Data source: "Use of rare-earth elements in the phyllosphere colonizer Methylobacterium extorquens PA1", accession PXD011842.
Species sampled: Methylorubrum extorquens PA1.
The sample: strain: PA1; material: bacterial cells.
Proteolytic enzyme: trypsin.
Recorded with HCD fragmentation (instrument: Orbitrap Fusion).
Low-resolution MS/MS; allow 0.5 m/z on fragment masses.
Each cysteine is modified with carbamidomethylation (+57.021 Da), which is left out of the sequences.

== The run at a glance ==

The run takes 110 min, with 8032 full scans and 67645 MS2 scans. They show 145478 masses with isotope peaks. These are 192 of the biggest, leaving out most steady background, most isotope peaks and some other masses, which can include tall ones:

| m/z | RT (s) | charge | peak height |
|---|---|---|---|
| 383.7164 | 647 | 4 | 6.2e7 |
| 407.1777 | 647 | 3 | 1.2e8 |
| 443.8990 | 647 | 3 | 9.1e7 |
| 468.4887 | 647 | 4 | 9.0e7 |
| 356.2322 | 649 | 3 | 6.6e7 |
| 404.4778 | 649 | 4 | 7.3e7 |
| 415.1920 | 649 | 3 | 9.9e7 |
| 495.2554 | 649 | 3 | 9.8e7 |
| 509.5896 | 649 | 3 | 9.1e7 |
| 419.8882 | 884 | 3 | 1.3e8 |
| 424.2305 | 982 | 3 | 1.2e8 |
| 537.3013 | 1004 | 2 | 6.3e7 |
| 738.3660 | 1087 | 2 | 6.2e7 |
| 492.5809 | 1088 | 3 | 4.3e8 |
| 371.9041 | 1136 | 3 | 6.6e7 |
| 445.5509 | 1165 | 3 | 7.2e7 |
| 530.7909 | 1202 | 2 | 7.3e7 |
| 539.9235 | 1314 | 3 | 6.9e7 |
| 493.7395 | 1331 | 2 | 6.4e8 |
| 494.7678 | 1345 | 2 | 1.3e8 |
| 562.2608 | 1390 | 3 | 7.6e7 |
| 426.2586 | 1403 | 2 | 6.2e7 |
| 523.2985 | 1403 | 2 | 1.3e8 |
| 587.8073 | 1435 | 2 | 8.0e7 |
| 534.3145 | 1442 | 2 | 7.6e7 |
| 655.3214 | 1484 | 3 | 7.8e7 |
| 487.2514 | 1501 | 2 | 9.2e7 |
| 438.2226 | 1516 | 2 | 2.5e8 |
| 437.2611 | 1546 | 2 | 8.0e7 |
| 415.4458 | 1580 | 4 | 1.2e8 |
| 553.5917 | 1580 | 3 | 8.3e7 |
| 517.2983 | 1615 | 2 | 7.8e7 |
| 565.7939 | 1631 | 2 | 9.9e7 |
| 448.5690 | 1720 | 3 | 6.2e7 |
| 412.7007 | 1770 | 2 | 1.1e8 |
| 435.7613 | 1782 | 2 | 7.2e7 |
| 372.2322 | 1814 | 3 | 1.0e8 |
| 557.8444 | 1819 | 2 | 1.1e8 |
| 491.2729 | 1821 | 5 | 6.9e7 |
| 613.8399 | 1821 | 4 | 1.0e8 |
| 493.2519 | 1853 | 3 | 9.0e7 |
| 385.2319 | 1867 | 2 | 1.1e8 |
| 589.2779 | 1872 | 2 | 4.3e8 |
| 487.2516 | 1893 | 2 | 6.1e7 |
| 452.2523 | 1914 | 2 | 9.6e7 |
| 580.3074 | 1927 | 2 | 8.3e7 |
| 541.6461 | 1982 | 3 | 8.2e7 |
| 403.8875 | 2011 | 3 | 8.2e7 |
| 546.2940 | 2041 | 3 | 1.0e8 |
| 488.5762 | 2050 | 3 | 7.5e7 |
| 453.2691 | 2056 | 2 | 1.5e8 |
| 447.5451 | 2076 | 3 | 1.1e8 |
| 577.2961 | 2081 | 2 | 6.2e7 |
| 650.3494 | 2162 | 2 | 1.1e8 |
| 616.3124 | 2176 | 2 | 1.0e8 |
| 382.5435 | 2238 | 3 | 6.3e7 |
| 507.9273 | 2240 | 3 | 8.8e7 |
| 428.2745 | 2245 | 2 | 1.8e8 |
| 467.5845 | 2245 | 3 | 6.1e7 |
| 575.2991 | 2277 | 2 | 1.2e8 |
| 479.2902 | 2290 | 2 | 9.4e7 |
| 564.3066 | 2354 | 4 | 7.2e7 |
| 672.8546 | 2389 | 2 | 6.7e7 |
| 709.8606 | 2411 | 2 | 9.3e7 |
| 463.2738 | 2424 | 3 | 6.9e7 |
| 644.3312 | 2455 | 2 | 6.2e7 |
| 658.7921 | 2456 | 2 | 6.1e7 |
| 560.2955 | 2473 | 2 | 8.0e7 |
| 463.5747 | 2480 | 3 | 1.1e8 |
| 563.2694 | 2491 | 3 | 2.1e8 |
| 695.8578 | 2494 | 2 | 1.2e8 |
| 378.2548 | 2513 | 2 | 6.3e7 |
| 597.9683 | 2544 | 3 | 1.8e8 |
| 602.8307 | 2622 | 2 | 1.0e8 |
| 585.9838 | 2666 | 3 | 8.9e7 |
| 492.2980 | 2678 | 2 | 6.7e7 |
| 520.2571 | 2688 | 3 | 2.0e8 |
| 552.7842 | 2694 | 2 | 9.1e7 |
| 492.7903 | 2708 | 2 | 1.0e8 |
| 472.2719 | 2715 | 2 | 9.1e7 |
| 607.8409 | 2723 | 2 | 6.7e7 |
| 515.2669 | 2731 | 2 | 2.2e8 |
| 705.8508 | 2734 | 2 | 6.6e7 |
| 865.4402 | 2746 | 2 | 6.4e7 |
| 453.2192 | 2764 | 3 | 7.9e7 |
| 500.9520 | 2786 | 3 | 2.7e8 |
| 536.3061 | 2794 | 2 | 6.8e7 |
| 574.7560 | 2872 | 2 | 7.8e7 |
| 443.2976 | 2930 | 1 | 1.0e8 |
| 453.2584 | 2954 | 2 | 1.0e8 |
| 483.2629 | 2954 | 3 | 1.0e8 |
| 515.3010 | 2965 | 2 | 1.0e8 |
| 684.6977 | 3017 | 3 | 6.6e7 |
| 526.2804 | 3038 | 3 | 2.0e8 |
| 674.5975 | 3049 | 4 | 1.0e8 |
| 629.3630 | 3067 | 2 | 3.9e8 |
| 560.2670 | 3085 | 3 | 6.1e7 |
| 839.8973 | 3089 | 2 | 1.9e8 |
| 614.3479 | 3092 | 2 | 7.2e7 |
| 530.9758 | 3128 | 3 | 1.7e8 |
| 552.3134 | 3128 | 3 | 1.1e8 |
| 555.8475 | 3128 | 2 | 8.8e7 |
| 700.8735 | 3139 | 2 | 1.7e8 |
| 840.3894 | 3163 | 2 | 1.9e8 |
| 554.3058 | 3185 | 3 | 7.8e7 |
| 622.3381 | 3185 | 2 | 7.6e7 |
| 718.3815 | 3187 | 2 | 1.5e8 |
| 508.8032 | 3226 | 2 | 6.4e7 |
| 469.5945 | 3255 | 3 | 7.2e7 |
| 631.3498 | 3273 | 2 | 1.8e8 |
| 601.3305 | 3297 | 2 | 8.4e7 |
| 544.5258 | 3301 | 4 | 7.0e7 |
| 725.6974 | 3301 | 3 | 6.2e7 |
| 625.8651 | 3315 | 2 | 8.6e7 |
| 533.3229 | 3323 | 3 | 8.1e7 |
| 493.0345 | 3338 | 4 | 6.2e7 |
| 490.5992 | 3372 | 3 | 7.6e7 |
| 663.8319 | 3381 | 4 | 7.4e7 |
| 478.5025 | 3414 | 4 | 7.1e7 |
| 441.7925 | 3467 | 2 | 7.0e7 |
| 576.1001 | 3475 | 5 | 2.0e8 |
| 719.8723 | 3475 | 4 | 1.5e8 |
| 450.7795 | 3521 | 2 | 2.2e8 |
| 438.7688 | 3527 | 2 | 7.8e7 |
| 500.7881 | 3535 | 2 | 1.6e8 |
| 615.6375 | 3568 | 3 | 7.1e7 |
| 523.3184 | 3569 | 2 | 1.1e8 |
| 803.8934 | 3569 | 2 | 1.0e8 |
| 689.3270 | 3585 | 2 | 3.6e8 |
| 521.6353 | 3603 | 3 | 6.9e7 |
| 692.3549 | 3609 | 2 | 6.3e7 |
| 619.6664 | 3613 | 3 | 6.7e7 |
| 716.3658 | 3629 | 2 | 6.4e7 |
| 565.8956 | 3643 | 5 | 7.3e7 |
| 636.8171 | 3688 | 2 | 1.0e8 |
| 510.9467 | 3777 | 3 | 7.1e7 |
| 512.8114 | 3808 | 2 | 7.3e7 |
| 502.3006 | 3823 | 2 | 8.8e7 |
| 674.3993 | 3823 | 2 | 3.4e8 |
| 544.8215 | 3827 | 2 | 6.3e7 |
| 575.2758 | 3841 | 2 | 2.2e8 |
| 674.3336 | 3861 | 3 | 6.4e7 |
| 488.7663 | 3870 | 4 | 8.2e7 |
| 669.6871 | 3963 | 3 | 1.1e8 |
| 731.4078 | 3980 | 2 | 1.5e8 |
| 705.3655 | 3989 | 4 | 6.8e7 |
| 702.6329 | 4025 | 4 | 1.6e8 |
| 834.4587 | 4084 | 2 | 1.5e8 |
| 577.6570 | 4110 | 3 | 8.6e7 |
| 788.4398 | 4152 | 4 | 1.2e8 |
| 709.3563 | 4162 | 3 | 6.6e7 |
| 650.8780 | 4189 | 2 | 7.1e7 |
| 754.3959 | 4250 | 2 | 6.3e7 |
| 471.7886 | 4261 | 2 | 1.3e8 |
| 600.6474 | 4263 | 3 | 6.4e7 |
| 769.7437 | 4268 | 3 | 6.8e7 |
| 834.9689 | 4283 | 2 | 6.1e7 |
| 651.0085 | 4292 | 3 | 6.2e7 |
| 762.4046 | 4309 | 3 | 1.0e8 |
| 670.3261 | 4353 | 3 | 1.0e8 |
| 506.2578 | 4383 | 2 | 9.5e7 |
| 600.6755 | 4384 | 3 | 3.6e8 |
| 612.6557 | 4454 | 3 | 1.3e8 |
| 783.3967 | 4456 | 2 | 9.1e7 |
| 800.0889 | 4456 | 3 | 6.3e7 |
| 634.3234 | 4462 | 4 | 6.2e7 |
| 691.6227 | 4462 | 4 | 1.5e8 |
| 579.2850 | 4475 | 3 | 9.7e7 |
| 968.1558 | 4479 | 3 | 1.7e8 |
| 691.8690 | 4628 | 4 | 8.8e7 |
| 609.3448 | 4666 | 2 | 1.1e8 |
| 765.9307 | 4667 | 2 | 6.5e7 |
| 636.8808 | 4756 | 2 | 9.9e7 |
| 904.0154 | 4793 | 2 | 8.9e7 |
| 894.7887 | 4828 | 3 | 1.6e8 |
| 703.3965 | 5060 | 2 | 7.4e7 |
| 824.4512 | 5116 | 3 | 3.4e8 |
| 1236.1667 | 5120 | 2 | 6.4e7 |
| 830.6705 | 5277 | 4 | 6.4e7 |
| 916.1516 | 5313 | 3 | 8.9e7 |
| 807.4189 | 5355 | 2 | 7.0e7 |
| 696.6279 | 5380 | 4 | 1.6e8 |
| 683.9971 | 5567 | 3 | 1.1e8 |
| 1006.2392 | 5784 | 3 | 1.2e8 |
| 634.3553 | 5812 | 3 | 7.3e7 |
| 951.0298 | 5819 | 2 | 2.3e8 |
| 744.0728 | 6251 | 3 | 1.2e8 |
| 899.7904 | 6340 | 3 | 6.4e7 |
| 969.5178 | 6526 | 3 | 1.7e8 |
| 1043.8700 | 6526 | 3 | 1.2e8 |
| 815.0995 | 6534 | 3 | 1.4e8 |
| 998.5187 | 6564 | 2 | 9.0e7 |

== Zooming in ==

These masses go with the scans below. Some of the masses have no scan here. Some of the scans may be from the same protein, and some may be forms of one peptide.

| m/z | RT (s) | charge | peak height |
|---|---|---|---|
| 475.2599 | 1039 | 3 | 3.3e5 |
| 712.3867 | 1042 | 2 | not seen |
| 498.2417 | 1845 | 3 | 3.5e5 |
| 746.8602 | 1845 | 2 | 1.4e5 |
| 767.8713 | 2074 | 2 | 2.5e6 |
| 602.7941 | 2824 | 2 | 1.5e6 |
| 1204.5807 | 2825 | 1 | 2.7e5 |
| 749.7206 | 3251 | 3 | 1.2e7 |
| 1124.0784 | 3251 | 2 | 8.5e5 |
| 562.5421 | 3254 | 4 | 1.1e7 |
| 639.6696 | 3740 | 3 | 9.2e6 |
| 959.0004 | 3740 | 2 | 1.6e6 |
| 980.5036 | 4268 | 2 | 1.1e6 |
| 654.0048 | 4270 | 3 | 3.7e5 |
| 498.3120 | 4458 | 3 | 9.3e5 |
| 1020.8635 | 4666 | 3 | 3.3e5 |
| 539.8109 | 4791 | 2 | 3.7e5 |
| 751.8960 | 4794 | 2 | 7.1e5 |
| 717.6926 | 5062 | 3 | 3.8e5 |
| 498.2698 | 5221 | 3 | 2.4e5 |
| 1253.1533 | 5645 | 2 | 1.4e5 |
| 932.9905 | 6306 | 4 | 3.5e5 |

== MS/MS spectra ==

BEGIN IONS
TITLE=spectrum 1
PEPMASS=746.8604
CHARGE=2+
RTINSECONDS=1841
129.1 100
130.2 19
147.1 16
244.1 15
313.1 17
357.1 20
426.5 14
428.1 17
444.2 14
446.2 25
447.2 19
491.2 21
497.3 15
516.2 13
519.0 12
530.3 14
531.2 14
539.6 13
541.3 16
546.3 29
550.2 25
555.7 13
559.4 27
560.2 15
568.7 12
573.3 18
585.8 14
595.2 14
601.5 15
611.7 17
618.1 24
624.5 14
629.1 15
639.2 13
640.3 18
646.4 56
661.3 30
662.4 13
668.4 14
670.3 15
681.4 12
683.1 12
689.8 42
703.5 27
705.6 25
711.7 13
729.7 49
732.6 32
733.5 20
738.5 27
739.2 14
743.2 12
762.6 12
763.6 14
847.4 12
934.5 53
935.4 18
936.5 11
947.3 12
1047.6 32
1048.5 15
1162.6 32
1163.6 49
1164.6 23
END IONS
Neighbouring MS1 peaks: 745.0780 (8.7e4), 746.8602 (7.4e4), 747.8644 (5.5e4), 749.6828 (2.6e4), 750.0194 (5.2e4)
Ions assigned: 147.1 is y1 +K, 546.3 is y5, 661.3 is y6 +N[Deamidated], 732.6 is y7 +A, 847.4 is y8 +D, 934.5 is y9 +S, 1047.6 is y10 +L, 1162.6 is y11 +D, 689.8 is y13++ +SK, 446.2 is b4, 559.4 is b5 +L, 646.4 is b6 +S, 947.3 is b9 +DAN[Deamidated], 129.1 is y1-H2O, 541.3 is b5-H2O, 662.4 is y6 iso1, 733.5 is y7 iso1, 935.4 is y9 iso1, 1048.5 is y10 iso1
Peptide call: DSKDLSDAN[Deamidated]ANTLK 0.98
Source protein: ATP synthase subunit alpha (atpA, A9W2R3, Methylorubrum extorquens)

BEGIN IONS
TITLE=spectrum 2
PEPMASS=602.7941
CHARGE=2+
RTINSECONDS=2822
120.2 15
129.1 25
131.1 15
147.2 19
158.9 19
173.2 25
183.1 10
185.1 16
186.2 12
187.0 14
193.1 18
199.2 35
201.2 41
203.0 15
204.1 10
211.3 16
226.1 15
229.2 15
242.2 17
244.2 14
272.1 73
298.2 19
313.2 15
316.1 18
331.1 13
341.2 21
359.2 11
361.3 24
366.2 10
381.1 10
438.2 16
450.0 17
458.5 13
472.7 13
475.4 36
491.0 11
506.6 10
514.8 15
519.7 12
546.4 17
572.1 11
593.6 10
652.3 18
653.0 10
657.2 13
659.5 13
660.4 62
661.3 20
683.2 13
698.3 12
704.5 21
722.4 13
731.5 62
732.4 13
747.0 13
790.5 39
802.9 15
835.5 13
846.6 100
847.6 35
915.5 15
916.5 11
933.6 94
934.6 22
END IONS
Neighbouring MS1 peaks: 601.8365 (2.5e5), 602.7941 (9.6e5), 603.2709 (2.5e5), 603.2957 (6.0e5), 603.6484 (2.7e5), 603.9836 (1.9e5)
Ions assigned: 147.2 is y1 +K, 361.3 is y3 +TL, 475.4 is y4 +N, 546.4 is y5 +A, 660.4 is y6 +N, 731.5 is y7 +A, 846.6 is y8 +D, 933.6 is y9 +S, 272.1 is b2 +[Carbamyl]-DL, 359.2 is b3 +S, 129.1 is y1-H2O, 242.2 is y2-H2O, 915.5 is y9-H2O, 341.2 is b3-H2O, 131.1 is a1, 244.2 is a2, 661.3 is y6 iso1, 732.4 is y7 iso1, 847.6 is y8 iso1, 934.6 is y9 iso1
Peptide call: [Carbamyl]-DLSDANANTLK 0.85
Source protein: ATP synthase subunit alpha (atpA, A9W2R3, Methylorubrum extorquens)

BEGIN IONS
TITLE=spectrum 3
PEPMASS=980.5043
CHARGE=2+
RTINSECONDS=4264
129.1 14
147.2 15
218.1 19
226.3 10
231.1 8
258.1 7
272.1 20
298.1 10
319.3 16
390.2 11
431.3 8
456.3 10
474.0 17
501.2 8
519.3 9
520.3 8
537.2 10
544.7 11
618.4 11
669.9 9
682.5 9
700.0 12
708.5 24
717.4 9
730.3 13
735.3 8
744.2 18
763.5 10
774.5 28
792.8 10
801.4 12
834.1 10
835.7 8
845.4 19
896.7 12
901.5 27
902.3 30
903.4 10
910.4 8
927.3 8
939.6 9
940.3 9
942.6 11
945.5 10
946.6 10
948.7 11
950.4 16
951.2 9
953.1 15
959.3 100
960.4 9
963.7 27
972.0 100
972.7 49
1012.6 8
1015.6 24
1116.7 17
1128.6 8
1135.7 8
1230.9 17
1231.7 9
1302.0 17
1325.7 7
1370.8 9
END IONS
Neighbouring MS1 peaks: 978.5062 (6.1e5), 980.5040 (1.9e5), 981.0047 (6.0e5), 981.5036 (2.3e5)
Against scan 2, the neutral mass is about 755.42 Da heavier. Recurring here: scan 2's b2 and y1. Shifted by that mass: scan 2's y3 to 1116.7 (y11 here), y4 to 1230.9 (y12 here), y5 to 1302.0 (y13 here).
Ions assigned: 147.2 is y1 +K, 218.1 is y2 +A, 319.3 is y3 +T, 390.2 is y4 +A, 519.3 is y5 +E, 618.4 is y6 +V, 717.4 is y7 +V, 774.5 is y8 +G, 1015.6 is y10 +LK, 1116.7 is y11 +T, 1230.9 is y12 +N, 1302.0 is y13 +A, 708.5 is y14++ +N, 744.2 is y15++ +A, 801.4 is y16++ +D, 901.5 is y18++ +LS, 272.1 is b2 +[Carbamyl]-DL, 474.0 is b4 +SD, 730.3 is b7 +ANA, 945.5 is b9 +NT, 129.1 is y1-H2O, 501.2 is y5-H2O, 456.3 is b4-H2O, 927.3 is b9-H2O, 1325.7 is b13-NH3, 972.0 is precursor-H2O++, 1231.7 is y12 iso1
Peptide call: [Carbamyl]-DLSDANANTLKGVVEATAK 0.85
Source protein: ATP synthase subunit alpha (atpA, A9W2R3, Methylorubrum extorquens)

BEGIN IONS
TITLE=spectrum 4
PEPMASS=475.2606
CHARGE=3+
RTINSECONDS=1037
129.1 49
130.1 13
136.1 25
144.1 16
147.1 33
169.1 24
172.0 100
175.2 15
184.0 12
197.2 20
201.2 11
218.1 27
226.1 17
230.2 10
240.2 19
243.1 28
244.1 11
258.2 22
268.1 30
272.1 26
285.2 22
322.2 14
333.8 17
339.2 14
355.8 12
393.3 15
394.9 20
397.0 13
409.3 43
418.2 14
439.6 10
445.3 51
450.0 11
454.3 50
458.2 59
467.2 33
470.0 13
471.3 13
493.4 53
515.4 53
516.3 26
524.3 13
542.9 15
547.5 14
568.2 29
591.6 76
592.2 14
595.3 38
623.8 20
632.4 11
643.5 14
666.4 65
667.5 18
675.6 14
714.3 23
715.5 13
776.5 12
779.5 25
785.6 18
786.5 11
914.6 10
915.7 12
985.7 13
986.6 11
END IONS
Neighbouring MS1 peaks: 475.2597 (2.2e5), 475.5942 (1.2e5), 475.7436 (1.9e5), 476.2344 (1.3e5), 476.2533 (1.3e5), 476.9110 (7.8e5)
Ions assigned: 175.2 is y1 +R, 418.2 is y4 +AAT, 515.4 is y5 +P, 643.5 is y6 +K, 714.3 is y7 +A, 785.6 is y8 +A, 393.3 is y8++, 914.6 is y9 +E, 458.2 is y9++, 985.7 is y10 +A, 493.4 is y10++, 542.9 is y11++ +V, 591.6 is y12++ +P, 172.0 is b2 +NG, 243.1 is b3 +A, 355.8 is b8++, 226.1 is b3-NH3, 144.1 is a2, 258.2 is y2-H2O or y5++, 322.2 is b4-H2O or y6++, 786.5 is y8 iso1
Peptide call: NGAPVAEAAKPAATR 0.99
Source protein: Cytochrome c oxidase assembly protein CtaG (ctaG, A0AAX3WCN7, Methylorubrum extorquens)

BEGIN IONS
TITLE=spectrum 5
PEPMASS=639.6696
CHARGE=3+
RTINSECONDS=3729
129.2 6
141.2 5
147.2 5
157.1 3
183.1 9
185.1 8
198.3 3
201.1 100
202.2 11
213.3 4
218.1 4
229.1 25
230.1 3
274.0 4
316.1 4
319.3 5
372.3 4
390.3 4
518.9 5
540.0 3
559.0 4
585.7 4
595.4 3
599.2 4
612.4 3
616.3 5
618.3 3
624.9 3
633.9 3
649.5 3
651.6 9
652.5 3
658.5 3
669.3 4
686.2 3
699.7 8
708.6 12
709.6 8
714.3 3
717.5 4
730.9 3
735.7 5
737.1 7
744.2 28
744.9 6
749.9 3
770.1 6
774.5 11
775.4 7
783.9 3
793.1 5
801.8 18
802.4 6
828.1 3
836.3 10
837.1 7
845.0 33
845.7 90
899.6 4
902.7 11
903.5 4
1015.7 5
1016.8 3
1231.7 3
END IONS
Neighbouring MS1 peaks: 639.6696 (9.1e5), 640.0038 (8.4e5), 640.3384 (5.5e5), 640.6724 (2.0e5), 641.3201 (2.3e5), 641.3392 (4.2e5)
Relative to scan 3, the neutral mass is about 43.01 Da lighter. Shared peaks include scan 3's y3, y4, y6, y7, y8, y14++, y15++ and y16++. Shifted by that mass: that scan's b2 to 229.1.
Ions assigned: 147.2 is y1 +K, 218.1 is y2 +A, 319.3 is y3 +T, 390.3 is y4 +A, 618.3 is y6 +VE, 717.5 is y7 +V, 774.5 is y8 +G, 902.7 is y9 +K, 559.0 is y11++ +TL, 651.6 is y13++ +AN, 708.6 is y14++ +N, 744.2 is y15++ +A, 801.8 is y16++ +D, 845.0 is y17++ +S, 229.1 is b2 +DL, 316.1 is b3 +S, 616.3 is b6 +DAN, 129.2 is y1-H2O, 372.3 is y4-H2O, 836.3 is y17-H2O++, 669.3 is b7-H2O, 201.1 is a2, 775.4 is y8 iso1, 903.5 is y9 iso1
Peptide call: DLSDANANTLKGVVEATAK 0.99
Source protein: ATP synthase subunit alpha (atpA, A9W2R3, Methylorubrum extorquens)

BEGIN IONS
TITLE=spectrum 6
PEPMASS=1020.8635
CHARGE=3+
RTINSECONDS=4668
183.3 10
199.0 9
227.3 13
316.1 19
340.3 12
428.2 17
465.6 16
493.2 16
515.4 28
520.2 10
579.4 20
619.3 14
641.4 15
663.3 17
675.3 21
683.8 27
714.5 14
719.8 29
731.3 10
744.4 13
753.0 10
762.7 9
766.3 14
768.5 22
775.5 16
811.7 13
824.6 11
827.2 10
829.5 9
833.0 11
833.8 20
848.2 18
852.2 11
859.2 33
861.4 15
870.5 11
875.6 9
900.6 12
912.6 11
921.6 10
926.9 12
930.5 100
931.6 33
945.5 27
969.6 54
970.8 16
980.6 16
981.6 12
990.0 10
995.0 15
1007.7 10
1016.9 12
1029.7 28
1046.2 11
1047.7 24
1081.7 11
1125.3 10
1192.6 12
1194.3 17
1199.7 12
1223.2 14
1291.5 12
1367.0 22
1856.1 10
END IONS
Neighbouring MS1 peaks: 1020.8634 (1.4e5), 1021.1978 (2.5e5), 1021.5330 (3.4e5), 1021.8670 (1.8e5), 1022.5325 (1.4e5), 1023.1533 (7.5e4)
Ions assigned: 663.3 is y6, 930.5 is y9 +PIG, 1029.7 is y10 +V, 515.4 is y10++, 1192.6 is y11 +Y, 1291.5 is y12 +V, 1367.0 is y26++, 428.2 is b5, 619.3 is b13++, 683.8 is b14++ +Q, 768.5 is b16++ +LG, 1016.9 is b20++, 1199.7 is b24++, 183.3 is b2-H2O, 833.0 is b17-H2O++, 1007.7 is b20-H2O++, 912.6 is y17++ or y9-H2O, 969.6 is b10 or y18++, 931.6 is y9 iso1
Peptide call: LSGAVGDQKIPGNQLGFSVYVPIGTNSEGR 0.90
Source protein: Uncharacterized protein (TK0001_3555, A0A2N9AS08, Methylorubrum extorquens)

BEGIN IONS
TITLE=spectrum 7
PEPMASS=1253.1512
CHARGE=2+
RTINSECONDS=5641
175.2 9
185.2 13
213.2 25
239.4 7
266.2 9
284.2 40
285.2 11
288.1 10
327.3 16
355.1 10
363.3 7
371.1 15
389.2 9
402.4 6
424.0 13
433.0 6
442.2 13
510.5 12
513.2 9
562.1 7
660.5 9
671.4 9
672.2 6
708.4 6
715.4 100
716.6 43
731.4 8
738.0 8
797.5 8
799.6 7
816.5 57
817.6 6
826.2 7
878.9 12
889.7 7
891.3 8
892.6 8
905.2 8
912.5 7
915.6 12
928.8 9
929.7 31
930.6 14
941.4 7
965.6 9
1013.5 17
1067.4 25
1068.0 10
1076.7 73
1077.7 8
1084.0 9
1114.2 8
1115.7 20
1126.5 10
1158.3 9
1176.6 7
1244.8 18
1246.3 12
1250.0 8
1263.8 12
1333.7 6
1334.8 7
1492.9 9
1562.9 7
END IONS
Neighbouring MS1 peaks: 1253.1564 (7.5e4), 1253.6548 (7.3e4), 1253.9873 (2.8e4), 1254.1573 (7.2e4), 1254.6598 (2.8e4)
Ions assigned: 175.2 is y1 +R, 288.1 is y2 +I, 389.2 is y3 +T, 715.4 is y7, 816.5 is y8 +T, 929.7 is y9 +L, 1115.7 is y11 +SV, 1333.7 is y13 +AF, 1562.9 is y16 +AGT, 213.2 is b2 +LV, 284.2 is b3 +A, 355.1 is b4 +A, 912.5 is y9-NH3, 266.2 is b3-H2O, 708.4 is b8-NH3, 185.2 is a2, 327.3 is a4, 915.6 is a10, 716.6 is y7 iso1, 817.6 is y8 iso1, 930.6 is y9 iso1
Peptide call: LVAAPGSEAFAGTAFSVLTPGGDTIR 0.99
Source protein: Uncharacterized protein (TK0001_3555, A0A2N9AS08, Methylorubrum extorquens)

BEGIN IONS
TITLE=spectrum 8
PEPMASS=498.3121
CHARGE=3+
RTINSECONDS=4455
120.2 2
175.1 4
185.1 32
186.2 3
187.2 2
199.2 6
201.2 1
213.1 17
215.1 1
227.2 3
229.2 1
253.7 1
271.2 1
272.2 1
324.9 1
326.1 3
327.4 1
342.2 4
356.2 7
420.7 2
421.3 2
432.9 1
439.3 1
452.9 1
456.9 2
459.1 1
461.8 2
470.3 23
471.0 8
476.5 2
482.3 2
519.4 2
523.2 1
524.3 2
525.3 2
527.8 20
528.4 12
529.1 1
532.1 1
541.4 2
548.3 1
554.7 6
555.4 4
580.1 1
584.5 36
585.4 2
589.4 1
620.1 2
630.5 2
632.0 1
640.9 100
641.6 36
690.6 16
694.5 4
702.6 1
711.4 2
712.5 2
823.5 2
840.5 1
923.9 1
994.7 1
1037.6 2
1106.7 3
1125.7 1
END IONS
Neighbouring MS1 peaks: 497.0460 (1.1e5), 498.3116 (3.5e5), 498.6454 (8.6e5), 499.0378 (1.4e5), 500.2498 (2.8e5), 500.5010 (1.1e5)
Ions assigned: 175.1 is y1 +R, 356.2 is y6++, 470.3 is y8++ +VE, 527.8 is y9++ +D, 584.5 is y10++ +L, 640.9 is y11++ +L, 690.6 is y12++ +V, 213.1 is b2 +LV, 326.1 is b3 +L, 524.3 is y4-NH3, 694.5 is y6-NH3, 823.5 is y7-NH3, 1037.6 is y9-NH3, 185.1 is a2
Peptide call: LVLLDVEGLPIRR 0.99
Source protein: HTH-type transcriptional regulator CbbR (KEC54_04905, A0AAX3WHD7, Methylorubrum extorquens)

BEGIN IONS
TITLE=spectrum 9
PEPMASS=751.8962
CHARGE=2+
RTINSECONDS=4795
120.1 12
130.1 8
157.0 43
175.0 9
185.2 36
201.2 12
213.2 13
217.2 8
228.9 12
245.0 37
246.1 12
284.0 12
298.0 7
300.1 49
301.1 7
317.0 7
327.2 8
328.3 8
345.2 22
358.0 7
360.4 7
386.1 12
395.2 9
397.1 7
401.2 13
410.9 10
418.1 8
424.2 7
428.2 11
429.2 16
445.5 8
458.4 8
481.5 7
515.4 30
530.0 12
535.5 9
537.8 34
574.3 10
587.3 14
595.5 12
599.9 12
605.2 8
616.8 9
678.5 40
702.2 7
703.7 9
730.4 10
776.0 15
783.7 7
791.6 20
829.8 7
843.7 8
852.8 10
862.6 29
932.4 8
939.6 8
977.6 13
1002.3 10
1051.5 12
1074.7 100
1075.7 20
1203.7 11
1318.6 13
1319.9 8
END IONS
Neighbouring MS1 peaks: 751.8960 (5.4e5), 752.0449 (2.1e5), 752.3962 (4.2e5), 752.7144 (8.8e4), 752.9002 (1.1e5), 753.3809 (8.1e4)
Ions assigned: 345.2 is y3 +VAR, 458.4 is y4 +L, 515.4 is y5 +G, 678.5 is y6 +Y, 791.6 is y7 +L, 862.6 is y8 +A, 977.6 is y9 +D, 1074.7 is y10 +P, 537.8 is y10++, 1203.7 is y11 +E, 1318.6 is y12 +D, 185.2 is b2 +AL, 300.1 is b3 +D, 429.2 is b4 +E, 327.2 is y3-H2O, 328.3 is y3-NH3, 401.2 is a4, 157.0 is a2 or y1-H2O, 1075.7 is y10 iso1
Peptide call: ALDEPDALYGLVAR 0.99
Source protein: Extracellular solute-binding protein family 5 (Mchl_0388, B7L046, Methylorubrum extorquens)

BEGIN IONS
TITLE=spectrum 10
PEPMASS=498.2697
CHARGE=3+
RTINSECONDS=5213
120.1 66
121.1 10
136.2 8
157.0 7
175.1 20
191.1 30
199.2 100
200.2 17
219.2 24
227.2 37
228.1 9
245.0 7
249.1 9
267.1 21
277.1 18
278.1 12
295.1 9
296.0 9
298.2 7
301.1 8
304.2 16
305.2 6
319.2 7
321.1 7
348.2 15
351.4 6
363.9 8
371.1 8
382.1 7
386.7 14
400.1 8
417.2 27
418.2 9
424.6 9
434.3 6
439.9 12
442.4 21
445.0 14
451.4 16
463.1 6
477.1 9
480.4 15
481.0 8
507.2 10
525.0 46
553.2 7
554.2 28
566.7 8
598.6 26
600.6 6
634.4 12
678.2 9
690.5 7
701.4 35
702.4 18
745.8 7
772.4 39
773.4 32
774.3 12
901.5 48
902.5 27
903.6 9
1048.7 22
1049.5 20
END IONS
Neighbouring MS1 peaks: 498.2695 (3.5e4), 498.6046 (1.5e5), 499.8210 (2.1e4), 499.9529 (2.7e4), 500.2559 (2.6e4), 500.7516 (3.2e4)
Ions assigned: 175.1 is y1 +R, 304.2 is y2 +E, 417.2 is y3 +I, 554.2 is y4 +H, 701.4 is y5 +F, 351.4 is y5++, 772.4 is y6 +A, 386.7 is y6++, 901.5 is y7 +E, 451.4 is y7++, 1048.7 is y8 +F, 525.0 is y8++, 598.6 is y9++ +F, 690.5 is y11++ +LA, 227.2 is b2 +LL, 298.2 is b3 +A, 157.0 is y1-H2O, 442.4 is y7-H2O++, 199.2 is a2, 120.1 is imm F, 418.2 is y3 iso1, 702.4 is y5 iso1, 902.5 is y7 iso1
Peptide call: LLAFFEAFHIER 0.99
Source protein: DUF3305 domain-containing protein (KEC54_01835, A0AAX3WIC8, Methylorubrum extorquens)

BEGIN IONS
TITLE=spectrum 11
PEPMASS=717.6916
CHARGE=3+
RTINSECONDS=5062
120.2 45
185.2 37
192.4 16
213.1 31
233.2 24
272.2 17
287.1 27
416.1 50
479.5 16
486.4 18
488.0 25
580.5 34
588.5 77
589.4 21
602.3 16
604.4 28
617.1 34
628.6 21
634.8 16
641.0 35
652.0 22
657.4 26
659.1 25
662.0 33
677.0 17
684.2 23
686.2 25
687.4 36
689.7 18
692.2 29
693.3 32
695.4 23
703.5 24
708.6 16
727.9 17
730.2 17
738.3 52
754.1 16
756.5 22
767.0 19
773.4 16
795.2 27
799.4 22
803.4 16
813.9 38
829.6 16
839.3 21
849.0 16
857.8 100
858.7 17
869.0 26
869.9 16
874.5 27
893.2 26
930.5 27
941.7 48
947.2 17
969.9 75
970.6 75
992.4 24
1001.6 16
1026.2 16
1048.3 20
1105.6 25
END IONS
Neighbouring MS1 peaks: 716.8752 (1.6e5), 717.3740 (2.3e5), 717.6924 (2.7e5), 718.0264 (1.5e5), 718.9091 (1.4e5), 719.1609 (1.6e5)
Ions assigned: 829.6 is y7, 992.4 is y8 +Y, 756.5 is y12++, 813.9 is y13++ +D, 857.8 is y14++ +S, 893.2 is y15++ +A, 941.7 is y16++ +P, 969.9 is y17++ +G, 213.1 is b2 +VL, 580.5 is b11++, 662.0 is b12++ +Y, 754.1 is b14++ +LA, 693.3 is b8-H2O, 185.2 is a2, 120.2 is imm F
Peptide call: VLGPASDAFWDYLAQEGRR 0.99
Source protein: HTH-type transcriptional regulator CbbR (KEC54_04905, A0AAX3WHD7, Methylorubrum extorquens)

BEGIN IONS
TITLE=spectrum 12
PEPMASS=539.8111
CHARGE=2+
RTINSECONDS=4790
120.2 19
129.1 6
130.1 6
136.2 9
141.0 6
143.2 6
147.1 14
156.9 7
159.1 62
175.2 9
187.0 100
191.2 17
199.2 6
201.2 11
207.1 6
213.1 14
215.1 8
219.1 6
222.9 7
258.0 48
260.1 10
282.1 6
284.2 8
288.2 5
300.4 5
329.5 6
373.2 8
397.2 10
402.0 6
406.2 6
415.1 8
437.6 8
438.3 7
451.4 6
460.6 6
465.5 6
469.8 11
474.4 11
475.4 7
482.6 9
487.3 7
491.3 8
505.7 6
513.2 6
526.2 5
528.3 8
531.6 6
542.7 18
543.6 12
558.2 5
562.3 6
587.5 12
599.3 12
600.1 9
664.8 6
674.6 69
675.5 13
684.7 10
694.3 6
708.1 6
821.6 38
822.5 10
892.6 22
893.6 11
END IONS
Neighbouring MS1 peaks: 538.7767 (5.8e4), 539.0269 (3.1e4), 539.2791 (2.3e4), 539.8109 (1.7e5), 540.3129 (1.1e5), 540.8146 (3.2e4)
Ions assigned: 147.1 is y1 +K, 260.1 is y2 +L, 373.2 is y3 +I, 474.4 is y4 +T, 587.5 is y5 +L, 674.6 is y6 +S, 821.6 is y7 +F, 892.6 is y8 +A, 482.6 is y9++ +A, 187.0 is b2 +DA, 258.0 is b3 +A, 129.1 is y1-H2O, 159.1 is a2, 120.2 is imm F, 675.5 is y6 iso1, 822.5 is y7 iso1, 893.6 is y8 iso1
Peptide call: DAAFSLTILK 0.99
Source protein: Extracellular solute-binding protein family 5 (Mchl_0388, B7L046, Methylorubrum extorquens)

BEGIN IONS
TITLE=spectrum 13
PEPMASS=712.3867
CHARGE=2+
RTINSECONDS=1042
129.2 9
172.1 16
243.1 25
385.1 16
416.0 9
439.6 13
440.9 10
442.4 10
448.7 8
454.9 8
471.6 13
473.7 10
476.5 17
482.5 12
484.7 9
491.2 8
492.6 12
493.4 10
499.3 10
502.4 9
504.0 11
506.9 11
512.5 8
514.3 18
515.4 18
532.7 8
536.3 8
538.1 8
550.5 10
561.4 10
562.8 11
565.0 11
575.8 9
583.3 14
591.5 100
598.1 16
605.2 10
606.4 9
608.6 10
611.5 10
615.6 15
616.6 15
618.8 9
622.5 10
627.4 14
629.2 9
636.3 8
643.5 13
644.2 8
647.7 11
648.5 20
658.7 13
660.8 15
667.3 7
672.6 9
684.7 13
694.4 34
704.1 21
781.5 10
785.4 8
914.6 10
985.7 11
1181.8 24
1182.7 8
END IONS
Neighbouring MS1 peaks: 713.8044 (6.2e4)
Same neutral mass as scan 4, in a different charge state and at about the same time. Recurring here: scan 4's b2, b3, y5, y6, y8, y9, y10 and y12++.
Ions assigned: 515.4 is y5, 643.5 is y6 +K, 785.4 is y8 +AA, 914.6 is y9 +E, 985.7 is y10 +A, 1181.8 is y12 +PV, 591.5 is y12++, 172.1 is b2 +NG, 243.1 is b3 +A, 781.5 is b9, 1182.7 is y12 iso1
Peptide call: NGAPVAEAAKPAATR 0.99
Source protein: Cytochrome c oxidase assembly protein CtaG (ctaG, A0AAX3WCN7, Methylorubrum extorquens)

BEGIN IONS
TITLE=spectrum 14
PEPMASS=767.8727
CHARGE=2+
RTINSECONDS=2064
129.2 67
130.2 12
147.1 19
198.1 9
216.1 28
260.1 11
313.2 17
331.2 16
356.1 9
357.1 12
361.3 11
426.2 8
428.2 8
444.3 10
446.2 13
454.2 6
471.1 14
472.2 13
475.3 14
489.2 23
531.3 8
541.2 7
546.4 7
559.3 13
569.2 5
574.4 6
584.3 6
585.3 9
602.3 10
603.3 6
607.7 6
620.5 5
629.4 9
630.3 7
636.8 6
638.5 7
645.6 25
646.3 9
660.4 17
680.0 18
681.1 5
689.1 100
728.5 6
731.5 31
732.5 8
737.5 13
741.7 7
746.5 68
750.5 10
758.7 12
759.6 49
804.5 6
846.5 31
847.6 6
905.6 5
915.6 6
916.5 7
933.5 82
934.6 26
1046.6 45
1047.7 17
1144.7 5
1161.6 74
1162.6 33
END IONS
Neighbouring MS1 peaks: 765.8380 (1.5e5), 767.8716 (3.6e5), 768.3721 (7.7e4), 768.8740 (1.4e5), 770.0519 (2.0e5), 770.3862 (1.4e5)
Compared with scan 2, this peptide measures about 330.16 Da heavier. The peaks in common include that scan's y1, y3, y4, y5, y6, y7, y8 and y9. Moved by the same mass: that scan's b2 to 602.3 (b5 here).
Ions assigned: 147.1 is y1 +K, 260.1 is y2 +L, 361.3 is y3 +T, 475.3 is y4 +N, 546.4 is y5 +A, 660.4 is y6 +N, 731.5 is y7 +A, 846.5 is y8 +D, 933.5 is y9 +S, 1046.6 is y10 +L, 1161.6 is y11 +D, 645.6 is y12++ +K, 689.1 is y13++ +S, 489.2 is b4, 602.3 is b5 +L, 804.5 is b7 +SD, 129.2 is y1-H2O, 915.6 is y9-H2O, 916.5 is y9-NH3, 1144.7 is y11-NH3, 680.0 is y13-H2O++, 356.1 is b3-H2O, 357.1 is b3-NH3, 471.1 is b4-H2O, 584.3 is b5-H2O, 585.3 is b5-NH3, 574.4 is a5, 758.7 is precursor-H2O++, 732.5 is y7 iso1, 847.6 is y8 iso1, 934.6 is y9 iso1, 1047.7 is y10 iso1, 1162.6 is y11 iso1
Peptide call: [Carbamyl]-DSKDLSDANANTLK 0.85
Source protein: ATP synthase subunit alpha (atpA, A9W2R3, Methylorubrum extorquens)

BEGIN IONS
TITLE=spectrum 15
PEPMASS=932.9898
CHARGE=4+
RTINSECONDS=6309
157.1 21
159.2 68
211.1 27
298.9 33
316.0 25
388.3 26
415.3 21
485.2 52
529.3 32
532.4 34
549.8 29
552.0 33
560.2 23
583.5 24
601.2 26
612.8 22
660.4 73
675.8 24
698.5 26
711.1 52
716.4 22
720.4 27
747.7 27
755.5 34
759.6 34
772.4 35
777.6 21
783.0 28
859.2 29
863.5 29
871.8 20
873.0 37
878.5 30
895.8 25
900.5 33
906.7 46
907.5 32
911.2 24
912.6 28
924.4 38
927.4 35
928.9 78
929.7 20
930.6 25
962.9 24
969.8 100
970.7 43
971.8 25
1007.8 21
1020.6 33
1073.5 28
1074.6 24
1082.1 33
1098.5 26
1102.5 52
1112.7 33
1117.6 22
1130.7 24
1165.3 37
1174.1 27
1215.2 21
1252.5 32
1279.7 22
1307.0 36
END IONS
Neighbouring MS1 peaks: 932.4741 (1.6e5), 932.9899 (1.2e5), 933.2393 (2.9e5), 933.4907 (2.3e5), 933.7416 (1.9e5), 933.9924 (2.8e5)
Ions assigned: 532.4 is y4, 660.4 is y5 +Q, 759.6 is y6 +V, 969.8 is y8 +PI, 1098.5 is y9 +E, 1174.1 is b22++, 783.0 is b22+++, 863.5 is b9-H2O, 928.9 is precursor-H2O++++, 159.2 is imm W, 970.7 is y8 iso1
Peptide call: EGGALRLPSGKPIEFEFLDSDSVWEPIVQPFIR 0.90
Source protein: Extracellular solute-binding protein family 5 (Mchl_0388, B7L046, Methylorubrum extorquens)

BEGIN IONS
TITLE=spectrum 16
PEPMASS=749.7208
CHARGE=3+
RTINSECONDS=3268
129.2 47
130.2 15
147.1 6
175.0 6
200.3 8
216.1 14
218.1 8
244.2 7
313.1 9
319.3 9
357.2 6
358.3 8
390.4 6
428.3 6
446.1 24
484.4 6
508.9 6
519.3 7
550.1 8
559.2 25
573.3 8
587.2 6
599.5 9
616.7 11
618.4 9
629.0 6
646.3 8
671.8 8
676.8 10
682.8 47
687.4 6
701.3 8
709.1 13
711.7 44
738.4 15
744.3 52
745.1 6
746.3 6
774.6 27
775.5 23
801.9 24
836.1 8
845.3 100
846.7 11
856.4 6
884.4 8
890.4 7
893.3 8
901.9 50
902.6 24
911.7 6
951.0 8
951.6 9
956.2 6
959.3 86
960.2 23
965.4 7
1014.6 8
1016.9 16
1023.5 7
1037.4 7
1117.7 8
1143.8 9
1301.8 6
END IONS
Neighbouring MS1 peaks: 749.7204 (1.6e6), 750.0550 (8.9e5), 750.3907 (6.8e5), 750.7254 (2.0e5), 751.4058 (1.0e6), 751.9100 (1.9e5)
Compared with scan 5, this peptide measures about 330.15 Da heavier. The peaks in common include scan 5's y2, y3, y4, y6, y8, y9, y16++ and y17++. Moved by the same mass: that scan's b3 to 646.3 (b6 here).
Ions assigned: 147.1 is y1 +K, 218.1 is y2 +A, 319.3 is y3 +T, 390.4 is y4 +A, 519.3 is y5 +E, 618.4 is y6 +V, 774.6 is y8 +GV, 902.6 is y9 +K, 1301.8 is y13, 801.9 is y16++ +DAN, 845.3 is y17++ +S, 901.9 is y18++ +L, 959.3 is y19++ +D, 1023.5 is y20++ +K, 682.8 is y20+++, 711.7 is y21+++ +S, 446.1 is b4, 646.3 is b6 +LS, 129.2 is y1-H2O, 200.3 is y2-H2O, 550.1 is y11-H2O++, 836.1 is y17-H2O++, 313.1 is b3-H2O, 428.3 is b4-H2O, 956.2 is b19-H2O++, 175.0 is a2, 559.2 is b5 or y11++
Peptide call: DSKDLSDANANTLKGVVEATAK 0.99
Source protein: ATP synthase subunit alpha (atpA, A9W2R3, Methylorubrum extorquens)

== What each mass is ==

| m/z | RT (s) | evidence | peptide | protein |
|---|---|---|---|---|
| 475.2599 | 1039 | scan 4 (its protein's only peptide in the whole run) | NGAPVAEAAKPAATR | ctaG (rests on one peptide) |
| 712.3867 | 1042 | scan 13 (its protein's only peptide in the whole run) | NGAPVAEAAKPAATR | ctaG (rests on one peptide) |
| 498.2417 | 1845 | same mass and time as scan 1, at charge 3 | DSKDLSDAN[Deamidated]ANTLK | atpA |
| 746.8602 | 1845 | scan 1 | DSKDLSDAN[Deamidated]ANTLK | atpA |
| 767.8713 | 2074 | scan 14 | [Carbamyl]-DSKDLSDANANTLK | atpA |
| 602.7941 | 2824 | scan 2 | [Carbamyl]-DLSDANANTLK | atpA |
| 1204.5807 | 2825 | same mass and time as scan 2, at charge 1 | [Carbamyl]-DLSDANANTLK | atpA |
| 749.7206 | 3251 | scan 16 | DSKDLSDANANTLKGVVEATAK | atpA |
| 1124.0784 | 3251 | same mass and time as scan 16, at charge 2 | DSKDLSDANANTLKGVVEATAK | atpA |
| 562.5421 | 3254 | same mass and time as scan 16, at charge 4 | DSKDLSDANANTLKGVVEATAK | atpA |
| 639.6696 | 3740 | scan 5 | DLSDANANTLKGVVEATAK | atpA |
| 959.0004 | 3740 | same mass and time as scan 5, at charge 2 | DLSDANANTLKGVVEATAK | atpA |
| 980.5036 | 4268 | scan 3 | [Carbamyl]-DLSDANANTLKGVVEATAK | atpA |
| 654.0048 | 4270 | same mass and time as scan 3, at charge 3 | [Carbamyl]-DLSDANANTLKGVVEATAK | atpA |
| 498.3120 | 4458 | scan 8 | LVLLDVEGLPIRR | HTH-type transcriptional regulator CbbR (A0AAX3WHD7) |
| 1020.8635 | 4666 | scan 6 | LSGAVGDQKIPGNQLGFSVYVPIGTNSEGR | Uncharacterized protein (A0A2N9AS08) |
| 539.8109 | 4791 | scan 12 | DAAFSLTILK | Extracellular solute-binding protein family 5 (B7L046) |
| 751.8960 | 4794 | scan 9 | ALDEPDALYGLVAR | Extracellular solute-binding protein family 5 (B7L046) |
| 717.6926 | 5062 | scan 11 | VLGPASDAFWDYLAQEGRR | HTH-type transcriptional regulator CbbR (A0AAX3WHD7) |
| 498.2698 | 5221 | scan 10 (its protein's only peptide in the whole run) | LLAFFEAFHIER | DUF3305 domain-containing protein (A0AAX3WIC8) (rests on one peptide) |
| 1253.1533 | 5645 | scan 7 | LVAAPGSEAFAGTAFSVLTPGGDTIR | Uncharacterized protein (A0A2N9AS08) |
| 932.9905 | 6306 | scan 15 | EGGALRLPSGKPIEFEFLDSDSVWEPIVQPFIR | Extracellular solute-binding protein family 5 (B7L046) |

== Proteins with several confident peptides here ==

- Scans 1, 2, 3, 5, 14 and 16: 4 peptides of ATP synthase subunit alpha (atpA, A9W2R3, Methylorubrum extorquens). These scans cover residues 485-506 of its 509 residues.
- Scans 6 and 7: 2 peptides of Uncharacterized protein (TK0001_3555, A0A2N9AS08, Methylorubrum extorquens). These scans cover residues 188-217 and 276-301 of its 349 residues.
- Scans 8 and 11: 2 peptides of HTH-type transcriptional regulator CbbR (KEC54_04905, A0AAX3WHD7, Methylorubrum extorquens). These scans cover residues 257-269 and 280-298 of its 329 residues.
- Scans 9, 12 and 15: 3 peptides of Extracellular solute-binding protein family 5 (Mchl_0388, B7L046, Methylorubrum extorquens). These scans cover residues 113-126, 157-166 and 442-474 of its 624 residues.